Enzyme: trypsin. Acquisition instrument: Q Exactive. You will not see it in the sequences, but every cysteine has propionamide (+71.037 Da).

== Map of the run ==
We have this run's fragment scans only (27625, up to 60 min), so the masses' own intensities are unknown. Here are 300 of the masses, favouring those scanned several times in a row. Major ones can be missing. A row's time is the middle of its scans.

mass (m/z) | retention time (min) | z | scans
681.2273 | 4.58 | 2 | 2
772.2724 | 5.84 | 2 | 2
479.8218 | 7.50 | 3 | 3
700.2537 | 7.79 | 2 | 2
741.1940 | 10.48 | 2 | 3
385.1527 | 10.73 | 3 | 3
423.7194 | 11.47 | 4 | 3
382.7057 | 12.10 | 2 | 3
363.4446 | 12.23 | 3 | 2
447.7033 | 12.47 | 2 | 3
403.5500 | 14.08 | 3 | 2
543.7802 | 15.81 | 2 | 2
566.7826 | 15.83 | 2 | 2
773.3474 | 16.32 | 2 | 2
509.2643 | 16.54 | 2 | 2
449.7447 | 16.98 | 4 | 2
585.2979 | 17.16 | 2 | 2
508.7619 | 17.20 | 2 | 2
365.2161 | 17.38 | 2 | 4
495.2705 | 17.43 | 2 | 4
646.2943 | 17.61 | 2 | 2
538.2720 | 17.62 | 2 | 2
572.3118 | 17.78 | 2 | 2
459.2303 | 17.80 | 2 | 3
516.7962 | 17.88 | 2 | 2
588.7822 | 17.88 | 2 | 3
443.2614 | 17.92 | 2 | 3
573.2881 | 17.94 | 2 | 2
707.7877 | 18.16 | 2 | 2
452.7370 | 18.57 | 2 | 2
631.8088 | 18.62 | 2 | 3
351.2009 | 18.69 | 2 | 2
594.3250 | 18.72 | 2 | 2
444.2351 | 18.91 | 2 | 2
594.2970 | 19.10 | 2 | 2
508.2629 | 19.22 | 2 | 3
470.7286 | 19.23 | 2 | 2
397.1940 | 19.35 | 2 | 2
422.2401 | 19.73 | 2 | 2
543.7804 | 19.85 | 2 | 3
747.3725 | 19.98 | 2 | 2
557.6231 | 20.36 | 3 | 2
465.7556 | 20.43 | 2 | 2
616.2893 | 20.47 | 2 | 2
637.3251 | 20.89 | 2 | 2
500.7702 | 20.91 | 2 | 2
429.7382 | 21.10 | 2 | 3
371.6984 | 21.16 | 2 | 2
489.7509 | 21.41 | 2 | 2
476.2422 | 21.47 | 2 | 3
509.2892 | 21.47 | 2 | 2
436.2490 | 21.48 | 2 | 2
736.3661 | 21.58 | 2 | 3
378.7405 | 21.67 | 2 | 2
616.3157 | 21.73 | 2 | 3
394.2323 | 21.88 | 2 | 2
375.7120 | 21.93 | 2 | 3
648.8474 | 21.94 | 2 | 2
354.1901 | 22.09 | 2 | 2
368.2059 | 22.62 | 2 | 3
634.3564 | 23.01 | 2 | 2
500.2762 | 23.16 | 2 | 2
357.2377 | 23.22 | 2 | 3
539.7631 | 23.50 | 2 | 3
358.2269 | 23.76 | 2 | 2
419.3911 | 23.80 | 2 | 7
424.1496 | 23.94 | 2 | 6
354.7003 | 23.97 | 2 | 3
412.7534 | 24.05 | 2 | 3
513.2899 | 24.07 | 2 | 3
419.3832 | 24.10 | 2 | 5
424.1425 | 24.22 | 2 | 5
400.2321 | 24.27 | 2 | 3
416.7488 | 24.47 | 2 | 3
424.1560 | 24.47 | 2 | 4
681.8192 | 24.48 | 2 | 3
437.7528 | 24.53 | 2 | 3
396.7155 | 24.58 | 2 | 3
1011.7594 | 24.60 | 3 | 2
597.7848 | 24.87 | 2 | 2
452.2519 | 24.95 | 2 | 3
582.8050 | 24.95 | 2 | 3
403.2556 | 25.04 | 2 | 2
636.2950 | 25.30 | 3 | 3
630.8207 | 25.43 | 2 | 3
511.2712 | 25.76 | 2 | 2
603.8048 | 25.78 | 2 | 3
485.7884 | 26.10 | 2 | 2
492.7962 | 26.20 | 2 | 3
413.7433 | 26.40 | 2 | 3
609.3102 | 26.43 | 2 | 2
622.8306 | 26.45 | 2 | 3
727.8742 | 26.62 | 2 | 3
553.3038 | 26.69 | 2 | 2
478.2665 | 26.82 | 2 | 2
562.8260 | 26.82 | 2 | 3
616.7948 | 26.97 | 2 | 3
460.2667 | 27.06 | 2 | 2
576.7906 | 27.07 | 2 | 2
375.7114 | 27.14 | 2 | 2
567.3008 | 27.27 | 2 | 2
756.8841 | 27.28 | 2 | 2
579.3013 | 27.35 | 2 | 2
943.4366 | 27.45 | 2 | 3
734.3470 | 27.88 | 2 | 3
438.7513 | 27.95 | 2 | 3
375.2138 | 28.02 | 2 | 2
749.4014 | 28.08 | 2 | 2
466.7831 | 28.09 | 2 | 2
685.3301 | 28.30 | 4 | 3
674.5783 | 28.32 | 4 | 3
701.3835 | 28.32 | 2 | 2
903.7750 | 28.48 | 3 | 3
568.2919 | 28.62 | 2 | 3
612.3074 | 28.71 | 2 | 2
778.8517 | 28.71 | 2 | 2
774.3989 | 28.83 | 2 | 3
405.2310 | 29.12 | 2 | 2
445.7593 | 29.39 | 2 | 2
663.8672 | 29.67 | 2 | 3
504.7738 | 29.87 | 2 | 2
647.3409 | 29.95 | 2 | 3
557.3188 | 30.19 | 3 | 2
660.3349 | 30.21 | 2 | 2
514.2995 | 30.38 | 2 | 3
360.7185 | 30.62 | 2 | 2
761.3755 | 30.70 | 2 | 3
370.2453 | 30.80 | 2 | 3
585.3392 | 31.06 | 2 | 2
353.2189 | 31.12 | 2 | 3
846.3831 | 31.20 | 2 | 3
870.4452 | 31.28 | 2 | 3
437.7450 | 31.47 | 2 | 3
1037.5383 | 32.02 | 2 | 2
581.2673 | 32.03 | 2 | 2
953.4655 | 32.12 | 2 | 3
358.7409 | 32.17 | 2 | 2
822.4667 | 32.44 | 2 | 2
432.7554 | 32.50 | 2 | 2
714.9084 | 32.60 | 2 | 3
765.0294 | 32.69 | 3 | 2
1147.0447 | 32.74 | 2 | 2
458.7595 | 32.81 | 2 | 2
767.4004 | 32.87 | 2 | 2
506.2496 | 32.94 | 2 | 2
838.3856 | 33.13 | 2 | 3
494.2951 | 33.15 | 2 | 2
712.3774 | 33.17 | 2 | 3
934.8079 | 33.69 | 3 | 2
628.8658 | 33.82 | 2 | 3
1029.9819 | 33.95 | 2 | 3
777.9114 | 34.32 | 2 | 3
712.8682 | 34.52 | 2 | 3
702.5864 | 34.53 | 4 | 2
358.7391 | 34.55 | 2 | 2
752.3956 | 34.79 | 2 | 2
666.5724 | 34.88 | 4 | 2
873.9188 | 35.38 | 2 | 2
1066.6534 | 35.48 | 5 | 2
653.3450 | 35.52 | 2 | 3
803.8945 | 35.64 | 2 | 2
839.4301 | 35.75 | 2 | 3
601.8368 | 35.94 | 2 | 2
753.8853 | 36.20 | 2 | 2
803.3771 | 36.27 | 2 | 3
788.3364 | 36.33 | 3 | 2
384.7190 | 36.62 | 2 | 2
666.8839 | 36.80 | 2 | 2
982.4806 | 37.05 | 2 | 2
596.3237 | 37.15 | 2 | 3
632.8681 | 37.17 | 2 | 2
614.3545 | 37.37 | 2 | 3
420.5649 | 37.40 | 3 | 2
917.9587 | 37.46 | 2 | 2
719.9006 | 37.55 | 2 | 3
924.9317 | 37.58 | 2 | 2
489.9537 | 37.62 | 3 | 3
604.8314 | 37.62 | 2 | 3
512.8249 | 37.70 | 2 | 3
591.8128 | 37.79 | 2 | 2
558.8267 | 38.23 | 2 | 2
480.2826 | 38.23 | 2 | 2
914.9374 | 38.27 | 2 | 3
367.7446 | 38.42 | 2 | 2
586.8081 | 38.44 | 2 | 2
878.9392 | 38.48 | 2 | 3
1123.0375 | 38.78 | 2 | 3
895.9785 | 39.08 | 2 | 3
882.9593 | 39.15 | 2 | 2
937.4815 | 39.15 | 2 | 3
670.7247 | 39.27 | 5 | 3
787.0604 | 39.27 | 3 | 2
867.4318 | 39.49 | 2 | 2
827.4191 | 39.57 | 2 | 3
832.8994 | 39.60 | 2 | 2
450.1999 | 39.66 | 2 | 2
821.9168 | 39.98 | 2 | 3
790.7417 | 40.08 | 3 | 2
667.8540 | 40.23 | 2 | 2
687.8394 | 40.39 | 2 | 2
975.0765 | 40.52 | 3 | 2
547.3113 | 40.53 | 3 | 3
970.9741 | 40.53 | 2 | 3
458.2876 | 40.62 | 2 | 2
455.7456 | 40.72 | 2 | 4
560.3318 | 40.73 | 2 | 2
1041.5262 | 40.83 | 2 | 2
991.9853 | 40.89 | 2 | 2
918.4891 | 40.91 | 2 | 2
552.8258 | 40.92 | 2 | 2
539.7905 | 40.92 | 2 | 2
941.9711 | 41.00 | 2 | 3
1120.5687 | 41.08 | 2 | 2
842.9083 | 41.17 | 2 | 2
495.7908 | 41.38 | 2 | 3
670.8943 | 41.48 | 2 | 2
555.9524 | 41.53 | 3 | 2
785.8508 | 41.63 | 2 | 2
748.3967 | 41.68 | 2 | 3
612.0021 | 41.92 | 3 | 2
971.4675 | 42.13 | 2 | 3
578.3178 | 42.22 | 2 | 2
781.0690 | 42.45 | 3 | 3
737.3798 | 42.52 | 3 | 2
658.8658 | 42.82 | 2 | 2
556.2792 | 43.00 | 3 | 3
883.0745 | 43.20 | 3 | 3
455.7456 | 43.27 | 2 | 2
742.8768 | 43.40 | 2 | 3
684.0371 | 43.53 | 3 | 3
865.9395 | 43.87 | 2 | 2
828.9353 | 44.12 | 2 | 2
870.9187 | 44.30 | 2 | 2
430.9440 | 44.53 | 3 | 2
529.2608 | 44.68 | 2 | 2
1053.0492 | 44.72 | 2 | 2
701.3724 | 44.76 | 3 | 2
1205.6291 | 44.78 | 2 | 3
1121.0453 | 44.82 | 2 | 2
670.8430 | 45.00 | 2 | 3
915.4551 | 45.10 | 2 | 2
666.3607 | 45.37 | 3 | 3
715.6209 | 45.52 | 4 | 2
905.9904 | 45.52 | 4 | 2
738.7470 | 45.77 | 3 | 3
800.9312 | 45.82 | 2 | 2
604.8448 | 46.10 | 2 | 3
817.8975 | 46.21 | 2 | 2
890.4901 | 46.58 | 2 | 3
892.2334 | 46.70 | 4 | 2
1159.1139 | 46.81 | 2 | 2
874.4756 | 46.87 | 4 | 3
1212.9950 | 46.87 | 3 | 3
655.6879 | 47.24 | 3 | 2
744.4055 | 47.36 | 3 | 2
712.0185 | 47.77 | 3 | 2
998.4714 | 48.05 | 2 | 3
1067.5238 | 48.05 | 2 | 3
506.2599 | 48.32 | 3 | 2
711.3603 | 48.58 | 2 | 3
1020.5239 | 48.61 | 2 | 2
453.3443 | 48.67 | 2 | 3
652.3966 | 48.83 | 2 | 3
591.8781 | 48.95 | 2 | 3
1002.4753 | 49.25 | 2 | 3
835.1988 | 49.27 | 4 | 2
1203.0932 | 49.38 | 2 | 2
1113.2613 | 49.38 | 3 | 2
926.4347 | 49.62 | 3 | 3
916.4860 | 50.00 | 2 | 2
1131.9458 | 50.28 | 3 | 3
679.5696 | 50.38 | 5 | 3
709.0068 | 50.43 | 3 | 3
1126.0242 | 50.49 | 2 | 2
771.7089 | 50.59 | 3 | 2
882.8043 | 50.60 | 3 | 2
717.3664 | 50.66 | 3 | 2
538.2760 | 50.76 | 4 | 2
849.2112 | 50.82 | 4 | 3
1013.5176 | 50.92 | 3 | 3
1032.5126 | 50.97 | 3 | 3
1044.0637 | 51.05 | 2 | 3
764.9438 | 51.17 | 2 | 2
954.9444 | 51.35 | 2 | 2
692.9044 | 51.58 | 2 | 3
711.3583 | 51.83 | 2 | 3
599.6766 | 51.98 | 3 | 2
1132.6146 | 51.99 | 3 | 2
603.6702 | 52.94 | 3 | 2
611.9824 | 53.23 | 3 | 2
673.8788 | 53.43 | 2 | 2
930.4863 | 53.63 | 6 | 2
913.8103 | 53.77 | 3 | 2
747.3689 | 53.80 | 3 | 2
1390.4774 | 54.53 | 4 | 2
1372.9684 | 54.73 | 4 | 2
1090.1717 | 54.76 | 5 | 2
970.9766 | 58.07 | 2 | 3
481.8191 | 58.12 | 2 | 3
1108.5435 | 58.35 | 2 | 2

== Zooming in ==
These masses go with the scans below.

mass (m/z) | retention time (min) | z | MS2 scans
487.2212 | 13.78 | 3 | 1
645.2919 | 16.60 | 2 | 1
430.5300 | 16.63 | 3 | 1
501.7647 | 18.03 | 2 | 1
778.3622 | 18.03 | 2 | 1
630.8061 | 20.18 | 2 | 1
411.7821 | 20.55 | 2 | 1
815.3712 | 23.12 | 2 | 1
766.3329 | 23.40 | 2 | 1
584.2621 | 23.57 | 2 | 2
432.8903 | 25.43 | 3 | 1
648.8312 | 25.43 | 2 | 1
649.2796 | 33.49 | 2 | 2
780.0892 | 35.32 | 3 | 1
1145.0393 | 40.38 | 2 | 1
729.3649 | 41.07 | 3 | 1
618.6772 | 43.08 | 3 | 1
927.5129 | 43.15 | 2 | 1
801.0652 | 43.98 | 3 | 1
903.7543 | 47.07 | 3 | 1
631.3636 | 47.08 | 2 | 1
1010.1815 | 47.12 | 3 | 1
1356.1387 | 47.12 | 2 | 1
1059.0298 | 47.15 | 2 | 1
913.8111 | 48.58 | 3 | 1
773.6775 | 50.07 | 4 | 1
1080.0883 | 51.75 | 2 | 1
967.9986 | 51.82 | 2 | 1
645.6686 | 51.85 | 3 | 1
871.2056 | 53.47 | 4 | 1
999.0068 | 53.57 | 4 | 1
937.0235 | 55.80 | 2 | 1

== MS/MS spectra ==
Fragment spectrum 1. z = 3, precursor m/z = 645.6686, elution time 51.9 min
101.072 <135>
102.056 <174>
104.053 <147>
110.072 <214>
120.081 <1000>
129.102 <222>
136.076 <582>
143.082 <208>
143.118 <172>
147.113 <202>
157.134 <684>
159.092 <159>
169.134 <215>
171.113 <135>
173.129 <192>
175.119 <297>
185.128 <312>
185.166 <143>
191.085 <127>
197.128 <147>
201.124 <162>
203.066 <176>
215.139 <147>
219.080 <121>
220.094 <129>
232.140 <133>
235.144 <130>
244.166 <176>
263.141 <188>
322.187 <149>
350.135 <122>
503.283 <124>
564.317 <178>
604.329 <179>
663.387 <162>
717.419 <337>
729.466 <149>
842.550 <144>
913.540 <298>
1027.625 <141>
Best match: AIADGDFFANPVLTAAVDK (90%)
Identified fragments:
147.113	y1
503.283	y5
604.329	y6
717.419	y7
913.540	y9
185.128	b2
129.102	y1-18
157.134	a2
120.081	immonium F

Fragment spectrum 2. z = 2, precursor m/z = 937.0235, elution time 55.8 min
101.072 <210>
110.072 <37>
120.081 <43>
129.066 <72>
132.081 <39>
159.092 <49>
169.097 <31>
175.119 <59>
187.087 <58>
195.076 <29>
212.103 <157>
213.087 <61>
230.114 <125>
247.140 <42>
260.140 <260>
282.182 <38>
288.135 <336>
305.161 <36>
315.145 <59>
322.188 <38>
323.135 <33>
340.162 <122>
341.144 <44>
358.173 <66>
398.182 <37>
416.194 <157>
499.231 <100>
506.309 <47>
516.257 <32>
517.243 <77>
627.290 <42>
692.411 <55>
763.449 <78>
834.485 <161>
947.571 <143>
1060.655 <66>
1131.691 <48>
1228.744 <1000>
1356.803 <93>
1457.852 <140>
Best match: TWQTQPALLAASVAIFR (99%)
Identified fragments:
175.119	y1
322.188	y2
506.309	y4
692.411	y6
763.449	y7
834.485	y8
947.571	y9
1060.655	y10
1131.691	y11
1228.744	y12
1356.803	y13
1457.852	y14
288.135	b2
416.194	b3
517.243	b4
305.161	y2-17
398.182	b3-18
499.231	b4-18
627.290	b5-18
260.140	a2
169.097	PA internal
212.103	QT-18 internal
230.114	QT internal
282.182	PAL internal
315.145	WQ internal
340.162	QTQ-18 internal
358.173	QTQ internal
101.072	immonium Q
120.081	immonium F
159.092	immonium W

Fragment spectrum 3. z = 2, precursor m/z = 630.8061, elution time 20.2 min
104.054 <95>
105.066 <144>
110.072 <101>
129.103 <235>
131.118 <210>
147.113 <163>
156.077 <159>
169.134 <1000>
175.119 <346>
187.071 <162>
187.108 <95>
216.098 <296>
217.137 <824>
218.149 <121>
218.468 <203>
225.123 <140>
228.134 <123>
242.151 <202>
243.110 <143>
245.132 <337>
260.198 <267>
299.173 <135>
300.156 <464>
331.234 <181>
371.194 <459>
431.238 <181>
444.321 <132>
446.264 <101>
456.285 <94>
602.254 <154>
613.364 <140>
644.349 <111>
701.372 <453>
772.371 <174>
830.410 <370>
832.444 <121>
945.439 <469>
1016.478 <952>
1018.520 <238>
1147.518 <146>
Best match: LMADEGNVNAAR (99%)
Identified fragments:
175.119	y1
431.238	y4
644.349	y6
701.372	y7
830.410	y8
945.439	y9
1016.478	y10
1147.518	y11
245.132	b2
217.137	a2
187.071	AD internal
104.054	immonium M

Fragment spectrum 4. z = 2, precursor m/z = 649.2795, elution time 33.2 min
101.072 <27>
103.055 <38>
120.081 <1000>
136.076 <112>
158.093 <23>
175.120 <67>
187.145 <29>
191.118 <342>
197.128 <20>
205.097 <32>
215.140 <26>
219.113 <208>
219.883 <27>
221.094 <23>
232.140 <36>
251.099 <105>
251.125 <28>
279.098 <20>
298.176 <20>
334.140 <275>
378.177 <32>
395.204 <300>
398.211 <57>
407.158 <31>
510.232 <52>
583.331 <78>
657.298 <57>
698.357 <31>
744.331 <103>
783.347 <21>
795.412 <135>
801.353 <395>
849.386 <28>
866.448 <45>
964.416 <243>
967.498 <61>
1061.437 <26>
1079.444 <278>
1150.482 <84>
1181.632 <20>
Best match: FADYGSFDYGR (99%)
Identified fragments:
175.120	y1
232.140	y2
395.204	y3
510.232	y4
657.298	y5
744.331	y6
801.353	y7
964.416	y8
1079.444	y9
1150.482	y10
219.113	b2
334.140	b3
158.093	y1-17
378.177	y3-17
783.347	y7-18
1061.437	y9-18
191.118	a2
221.094	YG internal
279.098	DY internal
407.158	ADYG internal
120.081	immonium F
136.076	immonium Y

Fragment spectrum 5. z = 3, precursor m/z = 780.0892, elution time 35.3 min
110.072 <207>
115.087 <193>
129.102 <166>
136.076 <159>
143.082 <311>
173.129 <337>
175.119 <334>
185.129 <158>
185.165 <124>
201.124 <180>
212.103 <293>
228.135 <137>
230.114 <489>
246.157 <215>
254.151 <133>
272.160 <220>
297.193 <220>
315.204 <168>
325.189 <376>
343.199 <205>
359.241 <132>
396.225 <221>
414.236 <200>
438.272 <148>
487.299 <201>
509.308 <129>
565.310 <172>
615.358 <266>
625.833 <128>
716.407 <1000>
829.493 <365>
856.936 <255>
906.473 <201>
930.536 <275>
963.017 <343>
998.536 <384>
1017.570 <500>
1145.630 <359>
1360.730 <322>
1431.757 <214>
Best match: AASIALVSGHASQGASTITQQLAR (99%)
Identified fragments:
175.119	y1
246.157	y2
359.241	y3
487.299	y4
615.358	y5
716.407	y6
829.493	y7
930.536	y8
1017.570	y9
1145.630	y11
1360.730	y13
1431.757	y14
856.936	y17^2
906.473	y18^2
963.017	y19^2
998.536	y20^2
143.082	b2
230.114	b3
343.199	b4
414.236	b5
625.833	b14^2
212.103	b3-18
325.189	b4-18
396.225	b5-18
509.308	b6-18
115.087	a2
315.204	a4
173.129	SI-28 internal
185.129	IA internal
201.124	SI internal
254.151	ASI-18 internal
272.160	ASI internal
110.072	immonium H

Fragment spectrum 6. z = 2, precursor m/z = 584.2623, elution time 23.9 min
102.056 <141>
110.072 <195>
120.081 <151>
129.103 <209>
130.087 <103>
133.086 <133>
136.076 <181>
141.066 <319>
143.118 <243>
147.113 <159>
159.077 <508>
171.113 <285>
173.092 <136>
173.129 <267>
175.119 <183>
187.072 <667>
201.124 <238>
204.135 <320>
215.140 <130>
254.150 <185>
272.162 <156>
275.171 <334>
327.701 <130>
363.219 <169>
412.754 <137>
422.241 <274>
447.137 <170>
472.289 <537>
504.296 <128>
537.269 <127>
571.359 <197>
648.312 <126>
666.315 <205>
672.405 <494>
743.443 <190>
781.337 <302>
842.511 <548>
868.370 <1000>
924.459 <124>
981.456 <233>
Best match: GEISDEDFAGK (99%)
Identified fragments:
147.113	y1
204.135	y2
275.171	y3
422.241	y4
537.269	y5
666.315	y6
781.337	y7
868.370	y8
981.456	y9
187.072	b2
129.103	y1-18
130.087	y1-17
159.077	a2
272.162	a3
173.129	IS-28 internal
201.124	IS internal
447.137	SDED internal
102.056	immonium E
120.081	immonium F

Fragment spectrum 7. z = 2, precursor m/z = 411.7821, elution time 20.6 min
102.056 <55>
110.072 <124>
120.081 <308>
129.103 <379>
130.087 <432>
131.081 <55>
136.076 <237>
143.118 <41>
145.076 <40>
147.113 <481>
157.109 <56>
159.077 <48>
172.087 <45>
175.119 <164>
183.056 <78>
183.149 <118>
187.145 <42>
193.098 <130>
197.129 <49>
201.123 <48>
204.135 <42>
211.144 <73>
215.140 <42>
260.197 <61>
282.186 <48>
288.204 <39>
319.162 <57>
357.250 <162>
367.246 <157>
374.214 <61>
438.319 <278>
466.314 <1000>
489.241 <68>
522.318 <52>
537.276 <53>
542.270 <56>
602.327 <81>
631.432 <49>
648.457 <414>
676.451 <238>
Best match: RPLVPLK (98%)
Identified fragments:
147.113	y1
260.197	y2
357.250	y3
367.246	b3
466.314	b4
282.186	b5^2
676.451	b6
129.103	y1-18
130.087	y1-17
438.319	a4
648.457	a6
183.149	PL-28 internal
197.129	VP internal
211.144	PL internal

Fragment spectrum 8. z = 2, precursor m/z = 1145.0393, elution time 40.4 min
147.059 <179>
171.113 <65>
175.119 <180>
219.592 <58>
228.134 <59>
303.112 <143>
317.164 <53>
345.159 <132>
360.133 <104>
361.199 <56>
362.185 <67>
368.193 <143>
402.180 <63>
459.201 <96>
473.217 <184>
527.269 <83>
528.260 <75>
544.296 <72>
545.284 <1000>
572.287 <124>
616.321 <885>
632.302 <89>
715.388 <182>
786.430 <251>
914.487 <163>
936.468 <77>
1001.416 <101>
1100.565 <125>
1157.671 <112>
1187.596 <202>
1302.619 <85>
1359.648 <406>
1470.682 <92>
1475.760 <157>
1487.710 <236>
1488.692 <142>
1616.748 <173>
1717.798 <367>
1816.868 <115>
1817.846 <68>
Best match: LGCQVTEQGDSWQAVAPSWR (99%)
Identified fragments:
175.119	y1
361.199	y2
545.284	y4
616.321	y5
715.388	y6
786.430	y7
914.487	y8
1100.565	y9
1187.596	y10
1302.619	y11
1359.648	y12
1487.710	y13
1616.748	y14
1717.798	y15
1816.868	y16
171.113	b2
345.159	b3
473.217	b4
572.287	b5
527.269	y4-18
528.260	y4-17
1470.682	y13-17
317.164	a3
544.296	a5
228.134	QV internal
303.112	CQ internal
360.133	GCQ internal
402.180	CQV internal
459.201	GCQV internal

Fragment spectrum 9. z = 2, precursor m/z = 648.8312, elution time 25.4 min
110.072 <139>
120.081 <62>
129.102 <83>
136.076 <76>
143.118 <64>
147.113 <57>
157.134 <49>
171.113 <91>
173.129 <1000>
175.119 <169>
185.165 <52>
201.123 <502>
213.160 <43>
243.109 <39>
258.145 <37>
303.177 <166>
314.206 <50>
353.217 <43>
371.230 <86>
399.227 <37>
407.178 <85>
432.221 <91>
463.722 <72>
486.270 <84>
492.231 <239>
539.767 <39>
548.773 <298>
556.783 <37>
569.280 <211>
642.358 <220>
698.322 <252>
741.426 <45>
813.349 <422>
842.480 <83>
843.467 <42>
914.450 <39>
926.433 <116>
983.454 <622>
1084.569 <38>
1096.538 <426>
Best match: SILGIDEHEQR (99%)
Identified fragments:
175.119	y1
303.177	y2
432.221	y3
569.280	y4
698.322	y5
813.349	y6
407.178	y6^2
926.433	y7
463.722	y7^2
983.454	y8
492.231	y8^2
1096.538	y9
548.773	y9^2
201.123	b2
314.206	b3
371.230	b4
539.767	y9-18^2
353.217	b4-18
173.129	a2
143.118	LG-28 internal
171.113	LG internal
399.227	LGID internal
110.072	immonium H

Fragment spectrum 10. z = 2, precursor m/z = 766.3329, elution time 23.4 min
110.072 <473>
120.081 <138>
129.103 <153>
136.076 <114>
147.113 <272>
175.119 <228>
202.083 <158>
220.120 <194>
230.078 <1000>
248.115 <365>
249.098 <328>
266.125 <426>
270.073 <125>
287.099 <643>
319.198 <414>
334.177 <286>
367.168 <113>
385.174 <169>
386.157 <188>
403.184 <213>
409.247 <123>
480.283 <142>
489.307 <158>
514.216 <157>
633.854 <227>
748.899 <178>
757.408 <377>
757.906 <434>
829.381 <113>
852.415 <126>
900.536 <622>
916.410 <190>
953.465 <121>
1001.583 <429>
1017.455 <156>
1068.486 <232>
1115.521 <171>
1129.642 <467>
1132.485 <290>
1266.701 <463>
Best match: NDGLDTSSM[Oxidation]DAYVK (99%)
Identified fragments:
147.113	y1
409.247	y3
480.283	y4
829.381	y7
916.410	y8
1017.455	y9
1132.485	y10
230.078	b2
287.099	b3
129.103	y1-18
852.415	y8-64
953.465	y9-64
1068.486	y10-64
270.073	b3-17
202.083	a2
334.177	AYV internal
136.076	immonium Y
Probably mixed in: QHHQTPVIMLTAR [z=2] - y1 175.119, b2 266.125, b3 403.184, y8 900.536, y9 1001.583, y10 1129.642, y11 1266.701

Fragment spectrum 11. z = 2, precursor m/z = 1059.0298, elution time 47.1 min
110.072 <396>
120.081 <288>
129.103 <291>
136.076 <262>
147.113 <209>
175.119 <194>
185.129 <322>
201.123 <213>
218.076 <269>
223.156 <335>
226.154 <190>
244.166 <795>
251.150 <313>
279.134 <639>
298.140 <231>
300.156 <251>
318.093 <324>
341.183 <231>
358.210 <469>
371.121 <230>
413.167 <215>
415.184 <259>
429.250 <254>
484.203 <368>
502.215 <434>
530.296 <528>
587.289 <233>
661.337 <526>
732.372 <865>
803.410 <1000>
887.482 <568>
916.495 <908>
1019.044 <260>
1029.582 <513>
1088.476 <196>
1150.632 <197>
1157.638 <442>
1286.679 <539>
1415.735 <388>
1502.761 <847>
Best match: LADDSLSEEQLLAAMTANPK (99%)
Identified fragments:
147.113	y1
244.166	y2
358.210	y3
429.250	y4
530.296	y5
661.337	y6
732.372	y7
803.410	y8
916.495	y9
1029.582	y10
1157.638	y11
1286.679	y12
1415.735	y13
1502.761	y14
185.129	b2
300.156	b3
415.184	b4
502.215	b5
1088.476	b10
129.103	y1-18
226.154	y2-18
341.183	y3-17
484.203	b5-18
201.123	SL internal
318.093	DDS internal

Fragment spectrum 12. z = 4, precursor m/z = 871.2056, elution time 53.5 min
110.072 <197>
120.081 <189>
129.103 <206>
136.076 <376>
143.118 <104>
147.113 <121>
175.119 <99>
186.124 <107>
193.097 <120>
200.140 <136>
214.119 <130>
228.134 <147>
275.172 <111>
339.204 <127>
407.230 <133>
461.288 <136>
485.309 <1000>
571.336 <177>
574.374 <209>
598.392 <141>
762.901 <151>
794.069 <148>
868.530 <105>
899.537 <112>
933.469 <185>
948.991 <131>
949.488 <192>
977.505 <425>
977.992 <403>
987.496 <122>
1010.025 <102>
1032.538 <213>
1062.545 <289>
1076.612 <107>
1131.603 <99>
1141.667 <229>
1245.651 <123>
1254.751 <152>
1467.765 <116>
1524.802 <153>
Best match: GYTGKPITDVVNIGIGGSDLGPYMVTEALRPYK (90%)
Identified fragments:
147.113	y1
407.230	y3
1076.612	y9
1467.765	y12
1524.802	y13
762.901	y13^2
948.991	y17^2
977.505	y18^2
1062.545	y20^2
933.469	b9
1032.538	b10
1131.603	b11
1245.651	b12
129.103	y1-18
193.097	a2
228.134	GIG internal
136.076	immonium Y
949.488	y17^2+i

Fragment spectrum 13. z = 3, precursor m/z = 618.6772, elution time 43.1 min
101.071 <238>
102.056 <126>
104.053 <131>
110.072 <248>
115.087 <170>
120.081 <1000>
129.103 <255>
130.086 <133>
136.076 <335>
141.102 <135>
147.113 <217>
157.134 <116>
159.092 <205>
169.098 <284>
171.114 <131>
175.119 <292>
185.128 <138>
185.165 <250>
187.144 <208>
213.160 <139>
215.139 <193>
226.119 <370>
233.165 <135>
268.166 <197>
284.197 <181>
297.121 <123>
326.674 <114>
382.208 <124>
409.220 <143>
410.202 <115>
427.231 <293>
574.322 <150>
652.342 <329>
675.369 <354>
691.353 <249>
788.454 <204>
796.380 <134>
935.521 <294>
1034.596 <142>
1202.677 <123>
Best match: QAGGLPQPAVFITAEQVK (90%)
Identified fragments:
147.113	y1
574.322	y5
675.369	y6
788.454	y7
935.521	y8
1034.596	y9
1202.677	y11
427.231	b5
652.342	b7
129.103	y1-18
130.086	y1-17
297.121	b4-17
409.220	b5-18
410.202	b5-17
101.071	a1
141.102	PA-28 internal
169.098	PA internal
171.114	GL internal
187.144	IT-28 internal
215.139	IT internal
226.119	PQ internal
268.166	GLP internal
102.056	immonium E
120.081	immonium F

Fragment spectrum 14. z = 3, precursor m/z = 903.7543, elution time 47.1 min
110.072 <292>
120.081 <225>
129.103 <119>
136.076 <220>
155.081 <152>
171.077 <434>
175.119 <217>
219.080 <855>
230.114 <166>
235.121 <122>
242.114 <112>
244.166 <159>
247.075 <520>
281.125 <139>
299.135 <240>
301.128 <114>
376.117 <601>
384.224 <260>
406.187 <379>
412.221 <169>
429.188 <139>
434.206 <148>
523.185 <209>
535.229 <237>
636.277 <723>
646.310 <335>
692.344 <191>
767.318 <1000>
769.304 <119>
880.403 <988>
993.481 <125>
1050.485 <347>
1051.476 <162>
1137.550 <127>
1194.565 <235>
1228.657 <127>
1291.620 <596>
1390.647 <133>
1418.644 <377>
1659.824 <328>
Best match: DMEFVQYHPTGLPGSGILMTEGCR (99%)
Identified fragments:
175.119	y1
406.187	y3
535.229	y4
636.277	y5
767.318	y6
880.403	y7
993.481	y8
1137.550	y10
1194.565	y11
1291.620	y12
646.310	y12^2
1659.824	y16
247.075	b2
376.117	b3
523.185	b4
1418.644	b12
219.080	a2
1390.647	a12
155.081	PG internal
235.121	HP internal
242.114	PGS internal
299.135	PGSG internal
301.128	YH internal
412.221	PGSGI internal
429.188	QYH internal
110.072	immonium H
120.081	immonium F
136.076	immonium Y

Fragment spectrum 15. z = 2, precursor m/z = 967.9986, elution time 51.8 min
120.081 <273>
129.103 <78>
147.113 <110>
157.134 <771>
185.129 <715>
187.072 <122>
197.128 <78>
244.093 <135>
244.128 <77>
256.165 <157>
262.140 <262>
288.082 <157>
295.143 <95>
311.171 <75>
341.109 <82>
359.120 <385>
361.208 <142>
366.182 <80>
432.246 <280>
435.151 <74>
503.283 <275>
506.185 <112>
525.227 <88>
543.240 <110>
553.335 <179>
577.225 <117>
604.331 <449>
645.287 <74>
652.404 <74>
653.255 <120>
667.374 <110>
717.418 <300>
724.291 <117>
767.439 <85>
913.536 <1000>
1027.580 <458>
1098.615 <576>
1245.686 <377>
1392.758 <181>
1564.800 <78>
The same neutral mass as scan 1, in a different charge state and at about the same time. The peaks in common include scan 1's b2, y1, y5, y6, y7 and y9.
Best match: AIADGDFFANPVLTAAVDK (99%)
Identified fragments:
147.113	y1
262.140	y2
361.208	y3
432.246	y4
503.283	y5
604.331	y6
717.418	y7
913.536	y9
1027.580	y10
1098.615	y11
1245.686	y12
1392.758	y13
1564.800	y15
185.129	b2
256.165	b3
543.240	b6
129.103	y1-18
244.128	y2-18
525.227	b6-18
157.134	a2
187.072	AD internal
197.128	PV internal
244.093	ADG internal
288.082	DGD internal
295.143	FF internal
311.171	NPV internal
359.120	ADGD internal
366.182	FFA internal
435.151	DGDF internal
553.335	PVLTAA internal
120.081	immonium F

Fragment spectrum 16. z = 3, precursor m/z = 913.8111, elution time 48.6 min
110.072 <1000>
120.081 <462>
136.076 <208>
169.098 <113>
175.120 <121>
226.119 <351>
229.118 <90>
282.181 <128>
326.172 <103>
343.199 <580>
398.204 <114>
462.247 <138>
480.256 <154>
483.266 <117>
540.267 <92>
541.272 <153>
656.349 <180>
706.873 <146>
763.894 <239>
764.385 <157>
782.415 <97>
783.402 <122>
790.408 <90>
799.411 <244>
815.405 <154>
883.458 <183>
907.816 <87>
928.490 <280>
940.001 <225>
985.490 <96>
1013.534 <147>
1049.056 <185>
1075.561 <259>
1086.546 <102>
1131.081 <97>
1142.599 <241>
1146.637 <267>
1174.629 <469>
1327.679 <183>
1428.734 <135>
Best match: FRDEGPILFVHTGGAPALFAYHPQV (99%)
Identified fragments:
343.199	y3
480.256	y4
1142.599	y10
1327.679	y13
1428.734	y14
783.402	y15^2
815.405	b7
928.490	b8
1075.561	b9
1174.629	b10
656.349	b11^2
706.873	b12^2
763.894	b14^2
799.411	b15^2
883.458	b17^2
940.001	b18^2
1013.534	b19^2
1049.056	b20^2
229.118	y2-17
326.172	y3-17
462.247	y4-18
790.408	b15-18^2
1146.637	a10
169.098	AP internal
226.119	PQ internal
282.181	PAL internal
110.072	immonium H
120.081	immonium F
136.076	immonium Y

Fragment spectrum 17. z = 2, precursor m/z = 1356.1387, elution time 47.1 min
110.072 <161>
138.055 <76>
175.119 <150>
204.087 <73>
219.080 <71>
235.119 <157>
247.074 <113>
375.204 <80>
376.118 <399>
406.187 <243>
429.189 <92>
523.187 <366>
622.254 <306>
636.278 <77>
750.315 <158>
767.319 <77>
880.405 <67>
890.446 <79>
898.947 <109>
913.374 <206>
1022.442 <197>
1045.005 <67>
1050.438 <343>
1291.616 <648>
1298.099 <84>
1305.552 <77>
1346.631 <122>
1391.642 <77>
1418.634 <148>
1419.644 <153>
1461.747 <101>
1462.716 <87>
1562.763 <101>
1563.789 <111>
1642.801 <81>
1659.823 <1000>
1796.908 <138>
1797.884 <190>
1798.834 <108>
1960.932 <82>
Best match: DMEFVQYHPTGLPGSGILMTEGCR at M+2 (99%)
Identified fragments:
175.119	y1
406.187	y3
636.278	y5
767.319	y6
880.405	y7
1291.616	y12
1562.763	y15
1659.823	y16
898.947	y17^2
247.074	b2
376.118	b3
523.187	b4
622.254	b5
750.315	b6
913.374	b7
1050.438	b8
1305.552	b11
1418.634	b12
1642.801	y16-17
219.080	a2
1022.442	a8
1346.631	prec-17^2
235.119	HP internal
375.204	FVQ internal
429.189	QYH internal
110.072	immonium H
1419.644	b12+i

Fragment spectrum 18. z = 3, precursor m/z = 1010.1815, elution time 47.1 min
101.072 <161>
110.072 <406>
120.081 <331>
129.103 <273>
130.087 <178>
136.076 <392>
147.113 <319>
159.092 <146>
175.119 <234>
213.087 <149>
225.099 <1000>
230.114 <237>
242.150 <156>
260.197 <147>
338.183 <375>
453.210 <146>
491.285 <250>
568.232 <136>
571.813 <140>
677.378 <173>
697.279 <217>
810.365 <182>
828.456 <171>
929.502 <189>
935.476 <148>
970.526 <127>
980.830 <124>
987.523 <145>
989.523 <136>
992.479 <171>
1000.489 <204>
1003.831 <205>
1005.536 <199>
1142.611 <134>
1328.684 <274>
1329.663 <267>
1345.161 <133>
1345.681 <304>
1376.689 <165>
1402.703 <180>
Best match: SHIDDELKDYLQQLGEHQTVSVGSSLK at M+2 (99%)
Identified fragments:
147.113	y1
260.197	y2
491.285	y5
677.378	y7
1142.611	y11
571.813	y11^2
1328.684	y13
987.523	y18^2
1345.161	y24^2
225.099	b2
338.183	b3
453.210	b4
568.232	b5
697.279	b6
810.365	b7
129.103	y1-18
130.087	y1-17
1003.831	prec-17^3
230.114	QT internal
242.150	LQ internal
101.072	immonium Q
110.072	immonium H
136.076	immonium Y

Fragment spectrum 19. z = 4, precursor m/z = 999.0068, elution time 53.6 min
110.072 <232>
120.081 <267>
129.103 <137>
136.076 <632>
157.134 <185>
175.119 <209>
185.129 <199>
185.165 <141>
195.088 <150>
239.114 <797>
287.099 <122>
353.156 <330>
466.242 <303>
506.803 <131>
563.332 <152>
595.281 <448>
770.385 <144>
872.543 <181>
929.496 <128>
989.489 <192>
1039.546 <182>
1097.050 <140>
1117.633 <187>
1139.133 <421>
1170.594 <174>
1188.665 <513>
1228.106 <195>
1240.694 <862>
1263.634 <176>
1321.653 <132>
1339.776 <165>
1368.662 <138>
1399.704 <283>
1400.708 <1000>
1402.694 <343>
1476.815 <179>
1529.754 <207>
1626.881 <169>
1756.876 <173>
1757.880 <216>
Best match: AIQLHPLVCAAYNADFDGDQMAVHVPLTLEAQLEAR at M+2 (85%)
Identified fragments:
175.119	y1
929.496	y8
1240.694	y11
1339.776	y12
1476.815	y13
1039.546	y19^2
1097.050	y20^2
1170.594	y21^2
1228.106	y22^2
1263.634	y23^2
185.129	b2
563.332	b5
872.543	b8
1117.633	b10
1188.665	b11
157.134	a2
110.072	immonium H
120.081	immonium F
136.076	immonium Y

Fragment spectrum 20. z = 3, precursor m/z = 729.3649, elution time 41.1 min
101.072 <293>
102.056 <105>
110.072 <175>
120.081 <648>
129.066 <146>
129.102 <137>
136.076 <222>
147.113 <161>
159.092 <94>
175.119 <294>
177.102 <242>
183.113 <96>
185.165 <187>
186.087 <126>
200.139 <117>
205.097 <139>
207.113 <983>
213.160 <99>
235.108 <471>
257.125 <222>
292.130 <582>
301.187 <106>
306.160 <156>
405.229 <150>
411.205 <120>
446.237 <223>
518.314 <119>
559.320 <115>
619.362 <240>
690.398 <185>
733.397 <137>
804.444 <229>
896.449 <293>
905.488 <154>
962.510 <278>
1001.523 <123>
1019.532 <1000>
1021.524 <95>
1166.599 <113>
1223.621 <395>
Best match: KPCTYTTMVQGTNISFAPR (85%)
Identified fragments:
175.119	y1
690.398	y6
804.444	y7
905.488	y8
962.510	y9
101.072	immonium Q
120.081	immonium F
136.076	immonium Y

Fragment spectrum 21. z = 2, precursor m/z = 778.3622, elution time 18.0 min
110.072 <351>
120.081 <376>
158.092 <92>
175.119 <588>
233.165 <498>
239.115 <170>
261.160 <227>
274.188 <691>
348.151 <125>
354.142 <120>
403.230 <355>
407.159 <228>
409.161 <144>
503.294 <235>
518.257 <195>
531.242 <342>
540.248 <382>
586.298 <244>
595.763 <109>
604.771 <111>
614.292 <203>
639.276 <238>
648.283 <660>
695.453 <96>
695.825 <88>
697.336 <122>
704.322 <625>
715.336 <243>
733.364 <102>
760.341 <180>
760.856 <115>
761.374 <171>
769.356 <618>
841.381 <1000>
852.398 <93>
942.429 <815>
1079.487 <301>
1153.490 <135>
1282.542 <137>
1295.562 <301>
Best match: FLSEHTHGEDEVR (99%)
Identified fragments:
175.119	y1
274.188	y2
403.230	y3
518.257	y4
704.322	y6
841.381	y7
942.429	y8
1079.487	y9
540.248	y9^2
604.771	y10^2
1295.562	y11
648.283	y11^2
261.160	b2
614.292	b5
715.336	b6
852.398	b7
1153.490	b10
1282.542	b11
158.092	y1-17
531.242	y9-18^2
595.763	y10-18^2
639.276	y11-18^2
695.825	y12-18^2
697.336	b6-18
233.165	a2
586.298	a5
769.356	prec-18^2
239.115	HT internal
354.142	SEH internal
110.072	immonium H
120.081	immonium F

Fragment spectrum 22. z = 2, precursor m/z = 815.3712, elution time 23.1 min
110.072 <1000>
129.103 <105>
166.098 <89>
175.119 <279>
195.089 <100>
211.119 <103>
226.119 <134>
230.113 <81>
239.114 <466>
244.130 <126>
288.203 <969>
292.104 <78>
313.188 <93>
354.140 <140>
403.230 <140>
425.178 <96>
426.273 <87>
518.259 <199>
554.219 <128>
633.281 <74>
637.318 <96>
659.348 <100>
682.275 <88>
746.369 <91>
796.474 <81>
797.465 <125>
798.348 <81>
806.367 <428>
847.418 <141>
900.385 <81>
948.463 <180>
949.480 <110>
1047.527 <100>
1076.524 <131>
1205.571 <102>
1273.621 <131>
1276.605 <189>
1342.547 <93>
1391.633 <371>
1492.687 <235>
Best match: HTDAEQTTLDDDLR (99%)
Identified fragments:
175.119	y1
288.203	y2
403.230	y3
518.259	y4
633.281	y5
746.369	y6
847.418	y7
948.463	y8
1076.524	y9
1205.571	y10
1276.605	y11
1391.633	y12
1492.687	y13
239.114	b2
354.140	b3
425.178	b4
554.219	b5
682.275	b6
1342.547	b12
211.119	a2
806.367	prec-18^2
230.113	QT internal
110.072	immonium H

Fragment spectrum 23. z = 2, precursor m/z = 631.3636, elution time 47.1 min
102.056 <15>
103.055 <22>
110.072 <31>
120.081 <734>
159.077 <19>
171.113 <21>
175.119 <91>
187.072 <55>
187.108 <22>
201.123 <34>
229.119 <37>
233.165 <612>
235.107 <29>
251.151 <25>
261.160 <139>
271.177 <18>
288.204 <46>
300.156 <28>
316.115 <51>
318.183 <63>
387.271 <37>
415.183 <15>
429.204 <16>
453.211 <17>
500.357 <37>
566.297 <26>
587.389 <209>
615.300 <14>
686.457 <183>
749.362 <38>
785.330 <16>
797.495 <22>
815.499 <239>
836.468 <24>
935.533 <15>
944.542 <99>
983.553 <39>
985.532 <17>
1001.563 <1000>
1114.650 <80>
Best match: FLGEEVSLVLR (99%)
Identified fragments:
175.119	y1
288.204	y2
387.271	y3
500.357	y4
587.389	y5
686.457	y6
815.499	y7
944.542	y8
1001.563	y9
1114.650	y10
261.160	b2
318.183	b3
271.177	y2-17
797.495	y7-18
983.553	y9-18
233.165	a2
159.077	GE-28 internal
171.113	LG internal
187.072	GE internal
187.108	VS internal
201.123	SL internal
229.119	EV internal
300.156	LGE internal
316.115	GEE internal
415.183	GEEV internal
102.056	immonium E
120.081	immonium F

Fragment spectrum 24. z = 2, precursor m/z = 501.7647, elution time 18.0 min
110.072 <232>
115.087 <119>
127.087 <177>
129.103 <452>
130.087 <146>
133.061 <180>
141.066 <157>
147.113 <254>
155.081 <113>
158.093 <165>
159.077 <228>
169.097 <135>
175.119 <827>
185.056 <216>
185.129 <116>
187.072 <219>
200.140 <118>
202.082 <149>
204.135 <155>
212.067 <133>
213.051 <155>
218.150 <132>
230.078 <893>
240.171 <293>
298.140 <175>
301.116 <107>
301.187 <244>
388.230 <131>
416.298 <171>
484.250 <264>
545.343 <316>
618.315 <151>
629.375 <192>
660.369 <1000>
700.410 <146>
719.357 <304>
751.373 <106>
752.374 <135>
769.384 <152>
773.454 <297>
Best match: ADNAQINVR at M+2 (99%)
Identified fragments:
175.119	y1
388.230	y3
629.375	y5
700.410	y6
187.072	b2
301.116	b3
158.093	y1-17
159.077	a2

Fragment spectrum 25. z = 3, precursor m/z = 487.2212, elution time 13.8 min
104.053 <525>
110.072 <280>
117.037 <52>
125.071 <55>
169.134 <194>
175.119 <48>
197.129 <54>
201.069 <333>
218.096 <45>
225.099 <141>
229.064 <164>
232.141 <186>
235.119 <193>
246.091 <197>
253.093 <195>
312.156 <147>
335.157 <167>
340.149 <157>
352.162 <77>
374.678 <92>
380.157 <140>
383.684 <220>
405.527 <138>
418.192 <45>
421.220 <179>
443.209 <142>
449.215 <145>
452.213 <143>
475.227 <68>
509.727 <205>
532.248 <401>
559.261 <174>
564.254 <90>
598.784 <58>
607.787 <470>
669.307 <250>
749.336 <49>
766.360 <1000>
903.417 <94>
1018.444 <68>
Best match: MNPVDHPHGGGEGR (99%)
Identified fragments:
175.119	y1
232.141	y2
475.227	y5
532.248	y6
669.307	y7
335.157	y7^2
766.360	y8
383.684	y8^2
903.417	y9
452.213	y9^2
1018.444	y10
509.727	y10^2
559.261	y11^2
607.787	y12^2
405.527	y12^3
246.091	b2
749.336	y8-17
374.678	y8-18^2
443.209	y9-18^2
598.784	y12-18^2
229.064	b2-17
218.096	a2
169.134	PV-28 internal
197.129	PV internal
225.099	DH-28 internal
235.119	HP internal
253.093	DH internal
312.156	PVD internal
352.162	VDH internal
449.215	PVDH internal
104.053	immonium M
110.072	immonium H

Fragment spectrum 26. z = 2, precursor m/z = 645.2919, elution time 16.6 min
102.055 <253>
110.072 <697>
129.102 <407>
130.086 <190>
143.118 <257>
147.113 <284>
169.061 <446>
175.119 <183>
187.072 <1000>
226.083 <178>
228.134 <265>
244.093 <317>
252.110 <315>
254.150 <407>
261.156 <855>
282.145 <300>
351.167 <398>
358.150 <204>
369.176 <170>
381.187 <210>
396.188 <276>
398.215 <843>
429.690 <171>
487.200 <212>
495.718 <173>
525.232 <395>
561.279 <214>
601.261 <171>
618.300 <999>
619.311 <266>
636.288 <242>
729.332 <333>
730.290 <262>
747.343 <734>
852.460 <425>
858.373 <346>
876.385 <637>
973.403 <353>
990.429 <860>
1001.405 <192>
Best match: EGLNEEGYHNK (99%)
Identified fragments:
147.113	y1
261.156	y2
398.215	y3
561.279	y4
618.300	y5
747.343	y6
876.385	y7
990.429	y8
495.718	y8^2
187.072	b2
129.102	y1-18
130.086	y1-17
381.187	y3-17
729.332	y6-18
858.373	y7-18
429.690	y7-18^2
973.403	y8-17
487.200	y8-17^2
169.061	b2-18
282.145	b3-18
396.188	b4-18
525.232	b5-18
102.055	a1
636.288	prec-18^2
226.083	NE-18 internal
228.134	LN internal
244.093	NE internal
252.110	HN internal
358.150	GYH internal
110.072	immonium H

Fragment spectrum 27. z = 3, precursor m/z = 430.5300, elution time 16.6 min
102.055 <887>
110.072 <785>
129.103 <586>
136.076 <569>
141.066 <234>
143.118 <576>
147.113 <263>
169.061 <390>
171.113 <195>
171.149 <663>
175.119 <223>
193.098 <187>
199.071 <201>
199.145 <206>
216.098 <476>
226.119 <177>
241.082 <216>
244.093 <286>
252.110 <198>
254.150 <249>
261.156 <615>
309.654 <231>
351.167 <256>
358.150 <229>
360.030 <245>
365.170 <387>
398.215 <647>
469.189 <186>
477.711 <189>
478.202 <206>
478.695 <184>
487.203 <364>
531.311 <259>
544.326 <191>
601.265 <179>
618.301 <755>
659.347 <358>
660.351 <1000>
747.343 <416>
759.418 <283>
Same neutral mass as scan 26, at another charge and at about the same time. The peaks in common include that scan's y1, y2, y3, y5 and y6.
Best match: EGLNEEGYHNK (99%)
Identified fragments:
147.113	y1
261.156	y2
398.215	y3
618.301	y5
309.654	y5^2
747.343	y6
129.103	y1-18
365.170	y6-18^2
487.203	y8-17^2
169.061	b2-18
102.055	a1
143.118	GL-28 internal
171.113	GL internal
216.098	NE-28 internal
244.093	NE internal
252.110	HN internal
358.150	GYH internal
110.072	immonium H
136.076	immonium Y

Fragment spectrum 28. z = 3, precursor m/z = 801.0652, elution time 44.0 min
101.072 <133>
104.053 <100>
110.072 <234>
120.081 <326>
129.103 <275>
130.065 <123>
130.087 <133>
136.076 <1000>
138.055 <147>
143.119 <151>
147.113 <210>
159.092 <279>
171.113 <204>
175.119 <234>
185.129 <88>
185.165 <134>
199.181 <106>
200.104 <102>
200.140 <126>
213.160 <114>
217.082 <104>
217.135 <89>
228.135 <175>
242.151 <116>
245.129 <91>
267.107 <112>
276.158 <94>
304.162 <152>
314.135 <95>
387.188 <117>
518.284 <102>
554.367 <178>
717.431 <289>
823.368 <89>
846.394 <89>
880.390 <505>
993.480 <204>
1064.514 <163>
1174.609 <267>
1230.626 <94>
Best match: KGGVIVYPTDSGYALGCMLEEK (90%)
Identified fragments:
147.113	y1
276.158	y2
518.284	y4
823.368	y6
880.390	y7
993.480	y8
1064.514	y9
554.367	b6
717.431	b7
1174.609	b12
129.103	y1-18
130.087	y1-17
387.188	y3-18
143.119	LG-28 internal
171.113	LG internal
185.129	AL internal
185.165	VI-28 internal
213.160	VI internal
217.082	TD internal
242.151	ALG internal
314.135	PTD internal
104.053	immonium M
136.076	immonium Y

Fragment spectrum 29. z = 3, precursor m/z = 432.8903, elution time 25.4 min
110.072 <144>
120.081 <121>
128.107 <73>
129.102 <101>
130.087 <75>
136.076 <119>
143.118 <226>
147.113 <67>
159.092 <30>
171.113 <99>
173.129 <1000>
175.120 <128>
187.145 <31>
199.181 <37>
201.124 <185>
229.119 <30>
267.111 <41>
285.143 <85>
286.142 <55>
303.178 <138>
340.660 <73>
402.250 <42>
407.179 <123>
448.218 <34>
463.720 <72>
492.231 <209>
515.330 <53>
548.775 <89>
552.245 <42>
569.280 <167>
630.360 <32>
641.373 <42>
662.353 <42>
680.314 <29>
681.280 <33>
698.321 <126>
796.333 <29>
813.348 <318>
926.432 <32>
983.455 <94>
Same neutral mass as scan 9, in a different charge state and at about the same time. The peaks in common include that scan's y5, y6, y6^2, y7, y7^2, y8, y8^2 and y9^2.
Best match: SILGIDEHEQR (99%)
Identified fragments:
175.120	y1
303.178	y2
569.280	y4
285.143	y4^2
698.321	y5
813.348	y6
407.179	y6^2
926.432	y7
463.720	y7^2
983.455	y8
492.231	y8^2
548.775	y9^2
201.124	b2
680.314	y5-18
340.660	y5-18^2
173.129	a2
143.118	LG-28 internal
171.113	LG internal
229.119	ID internal
267.111	EH internal
286.142	GID internal
110.072	immonium H

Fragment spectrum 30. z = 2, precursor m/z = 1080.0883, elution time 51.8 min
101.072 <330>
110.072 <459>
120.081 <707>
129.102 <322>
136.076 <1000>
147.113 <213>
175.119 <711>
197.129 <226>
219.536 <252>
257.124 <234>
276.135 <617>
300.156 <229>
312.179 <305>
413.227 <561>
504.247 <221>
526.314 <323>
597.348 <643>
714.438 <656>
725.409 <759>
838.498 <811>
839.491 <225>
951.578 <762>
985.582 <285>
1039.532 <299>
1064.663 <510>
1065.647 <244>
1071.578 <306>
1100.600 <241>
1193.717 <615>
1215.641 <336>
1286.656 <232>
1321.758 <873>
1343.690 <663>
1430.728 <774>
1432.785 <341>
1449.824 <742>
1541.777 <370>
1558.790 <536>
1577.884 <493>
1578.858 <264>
Best match: LGYTFQQQELLLQALTHR (99%)
Identified fragments:
175.119	y1
312.179	y2
413.227	y3
526.314	y4
597.348	y5
725.409	y6
838.498	y7
951.578	y8
1064.663	y9
1193.717	y10
1321.758	y11
1449.824	y12
1577.884	y13
1432.785	y12-17
1071.578	prec-17^2
257.124	QQ internal
101.072	immonium Q
110.072	immonium H
120.081	immonium F
136.076	immonium Y
Probably mixed in: FGALDVQSGADDTGLPMLVVR [z=2] - b3 276.135, b5 504.247, y6 714.438, y11 1215.641, y15 1558.790

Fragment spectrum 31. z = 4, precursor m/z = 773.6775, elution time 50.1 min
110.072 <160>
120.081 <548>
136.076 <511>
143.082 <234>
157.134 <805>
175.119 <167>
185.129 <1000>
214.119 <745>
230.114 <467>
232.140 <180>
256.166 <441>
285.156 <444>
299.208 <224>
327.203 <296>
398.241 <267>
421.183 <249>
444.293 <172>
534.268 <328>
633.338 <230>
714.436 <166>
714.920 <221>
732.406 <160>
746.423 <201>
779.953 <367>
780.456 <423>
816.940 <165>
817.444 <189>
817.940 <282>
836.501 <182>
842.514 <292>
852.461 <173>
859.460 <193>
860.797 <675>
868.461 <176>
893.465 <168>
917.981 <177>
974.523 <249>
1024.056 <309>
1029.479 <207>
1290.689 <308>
Best match: IAAAAIPADHIVLMAGFTAGNDKGELVVLGR at M+1 (90%)
Identified fragments:
175.119	y1
232.140	y2
444.293	y4
842.514	y8
816.940	y16^2
852.461	y17^2
974.523	y19^2
1024.056	y20^2
1290.689	y25^2
860.797	y25^3
185.129	b2
256.166	b3
327.203	b4
398.241	b5
157.134	a2
299.208	a4
143.082	AA internal
214.119	AAA internal
230.114	TAG internal
285.156	AAAA internal
421.183	PADH internal
534.268	PADHI internal
633.338	PADHIV internal
110.072	immonium H
120.081	immonium F
817.444	y16^2+i
817.940	y16^2+2i

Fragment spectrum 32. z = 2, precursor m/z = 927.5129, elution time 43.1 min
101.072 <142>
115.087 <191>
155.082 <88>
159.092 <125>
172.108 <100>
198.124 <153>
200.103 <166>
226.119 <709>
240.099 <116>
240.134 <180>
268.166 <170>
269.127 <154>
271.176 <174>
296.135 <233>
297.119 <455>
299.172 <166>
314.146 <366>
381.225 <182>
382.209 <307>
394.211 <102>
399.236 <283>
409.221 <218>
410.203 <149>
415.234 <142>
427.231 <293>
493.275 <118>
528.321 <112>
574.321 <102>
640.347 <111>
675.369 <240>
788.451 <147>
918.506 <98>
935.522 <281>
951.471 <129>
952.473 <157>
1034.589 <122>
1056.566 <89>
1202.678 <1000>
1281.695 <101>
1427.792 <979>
Same neutral mass as scan 13, at another charge and at about the same time. Shared peaks include that scan's b5, y5, y6, y7, y8, y9 and y11.
Best match: QAGGLPQPAVFITAEQVK (99%)
Identified fragments:
574.321	y5
675.369	y6
788.451	y7
935.522	y8
1034.589	y9
1202.678	y11
1427.792	y13
200.103	b2
314.146	b4
427.231	b5
240.099	b3-17
296.135	b4-18
297.119	b4-17
409.221	b5-18
410.203	b5-17
101.072	a1
172.108	a2
399.236	a5
918.506	prec-18^2
198.124	PQ-28 internal
226.119	PQ internal
268.166	GLP internal
299.172	AGGL internal
394.211	PQPA internal
415.234	PAVF internal
493.275	PQPAV internal
528.321	PAVFI internal
640.347	PQPAVF internal

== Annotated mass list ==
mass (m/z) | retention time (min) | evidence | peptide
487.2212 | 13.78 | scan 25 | MNPVDHPHGGGEGR
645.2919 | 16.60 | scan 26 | EGLNEEGYHNK
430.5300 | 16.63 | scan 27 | EGLNEEGYHNK
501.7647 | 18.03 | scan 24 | ADNAQINVR at M+2
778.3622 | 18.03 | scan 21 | FLSEHTHGEDEVR
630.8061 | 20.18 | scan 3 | LMADEGNVNAAR
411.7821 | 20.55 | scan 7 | RPLVPLK
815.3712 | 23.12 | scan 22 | HTDAEQTTLDDDLR
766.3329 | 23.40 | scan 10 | NDGLDTSSM[Oxidation]DAYVK
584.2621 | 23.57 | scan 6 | GEISDEDFAGK
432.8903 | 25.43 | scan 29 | SILGIDEHEQR
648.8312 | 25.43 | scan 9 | SILGIDEHEQR
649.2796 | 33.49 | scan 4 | FADYGSFDYGR
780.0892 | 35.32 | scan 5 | AASIALVSGHASQGASTITQQLAR
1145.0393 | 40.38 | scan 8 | LGCQVTEQGDSWQAVAPSWR
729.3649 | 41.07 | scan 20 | KPCTYTTMVQGTNISFAPR
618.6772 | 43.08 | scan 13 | QAGGLPQPAVFITAEQVK
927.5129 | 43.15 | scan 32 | QAGGLPQPAVFITAEQVK
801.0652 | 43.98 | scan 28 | KGGVIVYPTDSGYALGCMLEEK
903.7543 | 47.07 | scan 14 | DMEFVQYHPTGLPGSGILMTEGCR
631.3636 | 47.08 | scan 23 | FLGEEVSLVLR
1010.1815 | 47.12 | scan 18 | SHIDDELKDYLQQLGEHQTVSVGSSLK at M+2
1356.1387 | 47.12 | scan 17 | DMEFVQYHPTGLPGSGILMTEGCR at M+2
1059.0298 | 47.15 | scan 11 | LADDSLSEEQLLAAMTANPK
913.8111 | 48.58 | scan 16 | FRDEGPILFVHTGGAPALFAYHPQV
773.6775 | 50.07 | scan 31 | IAAAAIPADHIVLMAGFTAGNDKGELVVLGR at M+1
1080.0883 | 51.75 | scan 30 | LGYTFQQQELLLQALTHR
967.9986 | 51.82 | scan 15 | AIADGDFFANPVLTAAVDK
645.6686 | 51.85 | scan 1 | AIADGDFFANPVLTAAVDK
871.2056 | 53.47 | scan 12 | GYTGKPITDVVNIGIGGSDLGPYMVTEALRPYK
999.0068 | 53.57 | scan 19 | AIQLHPLVCAAYNADFDGDQMAVHVPLTLEAQLEAR at M+2
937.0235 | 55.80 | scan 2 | TWQTQPALLAASVAIFR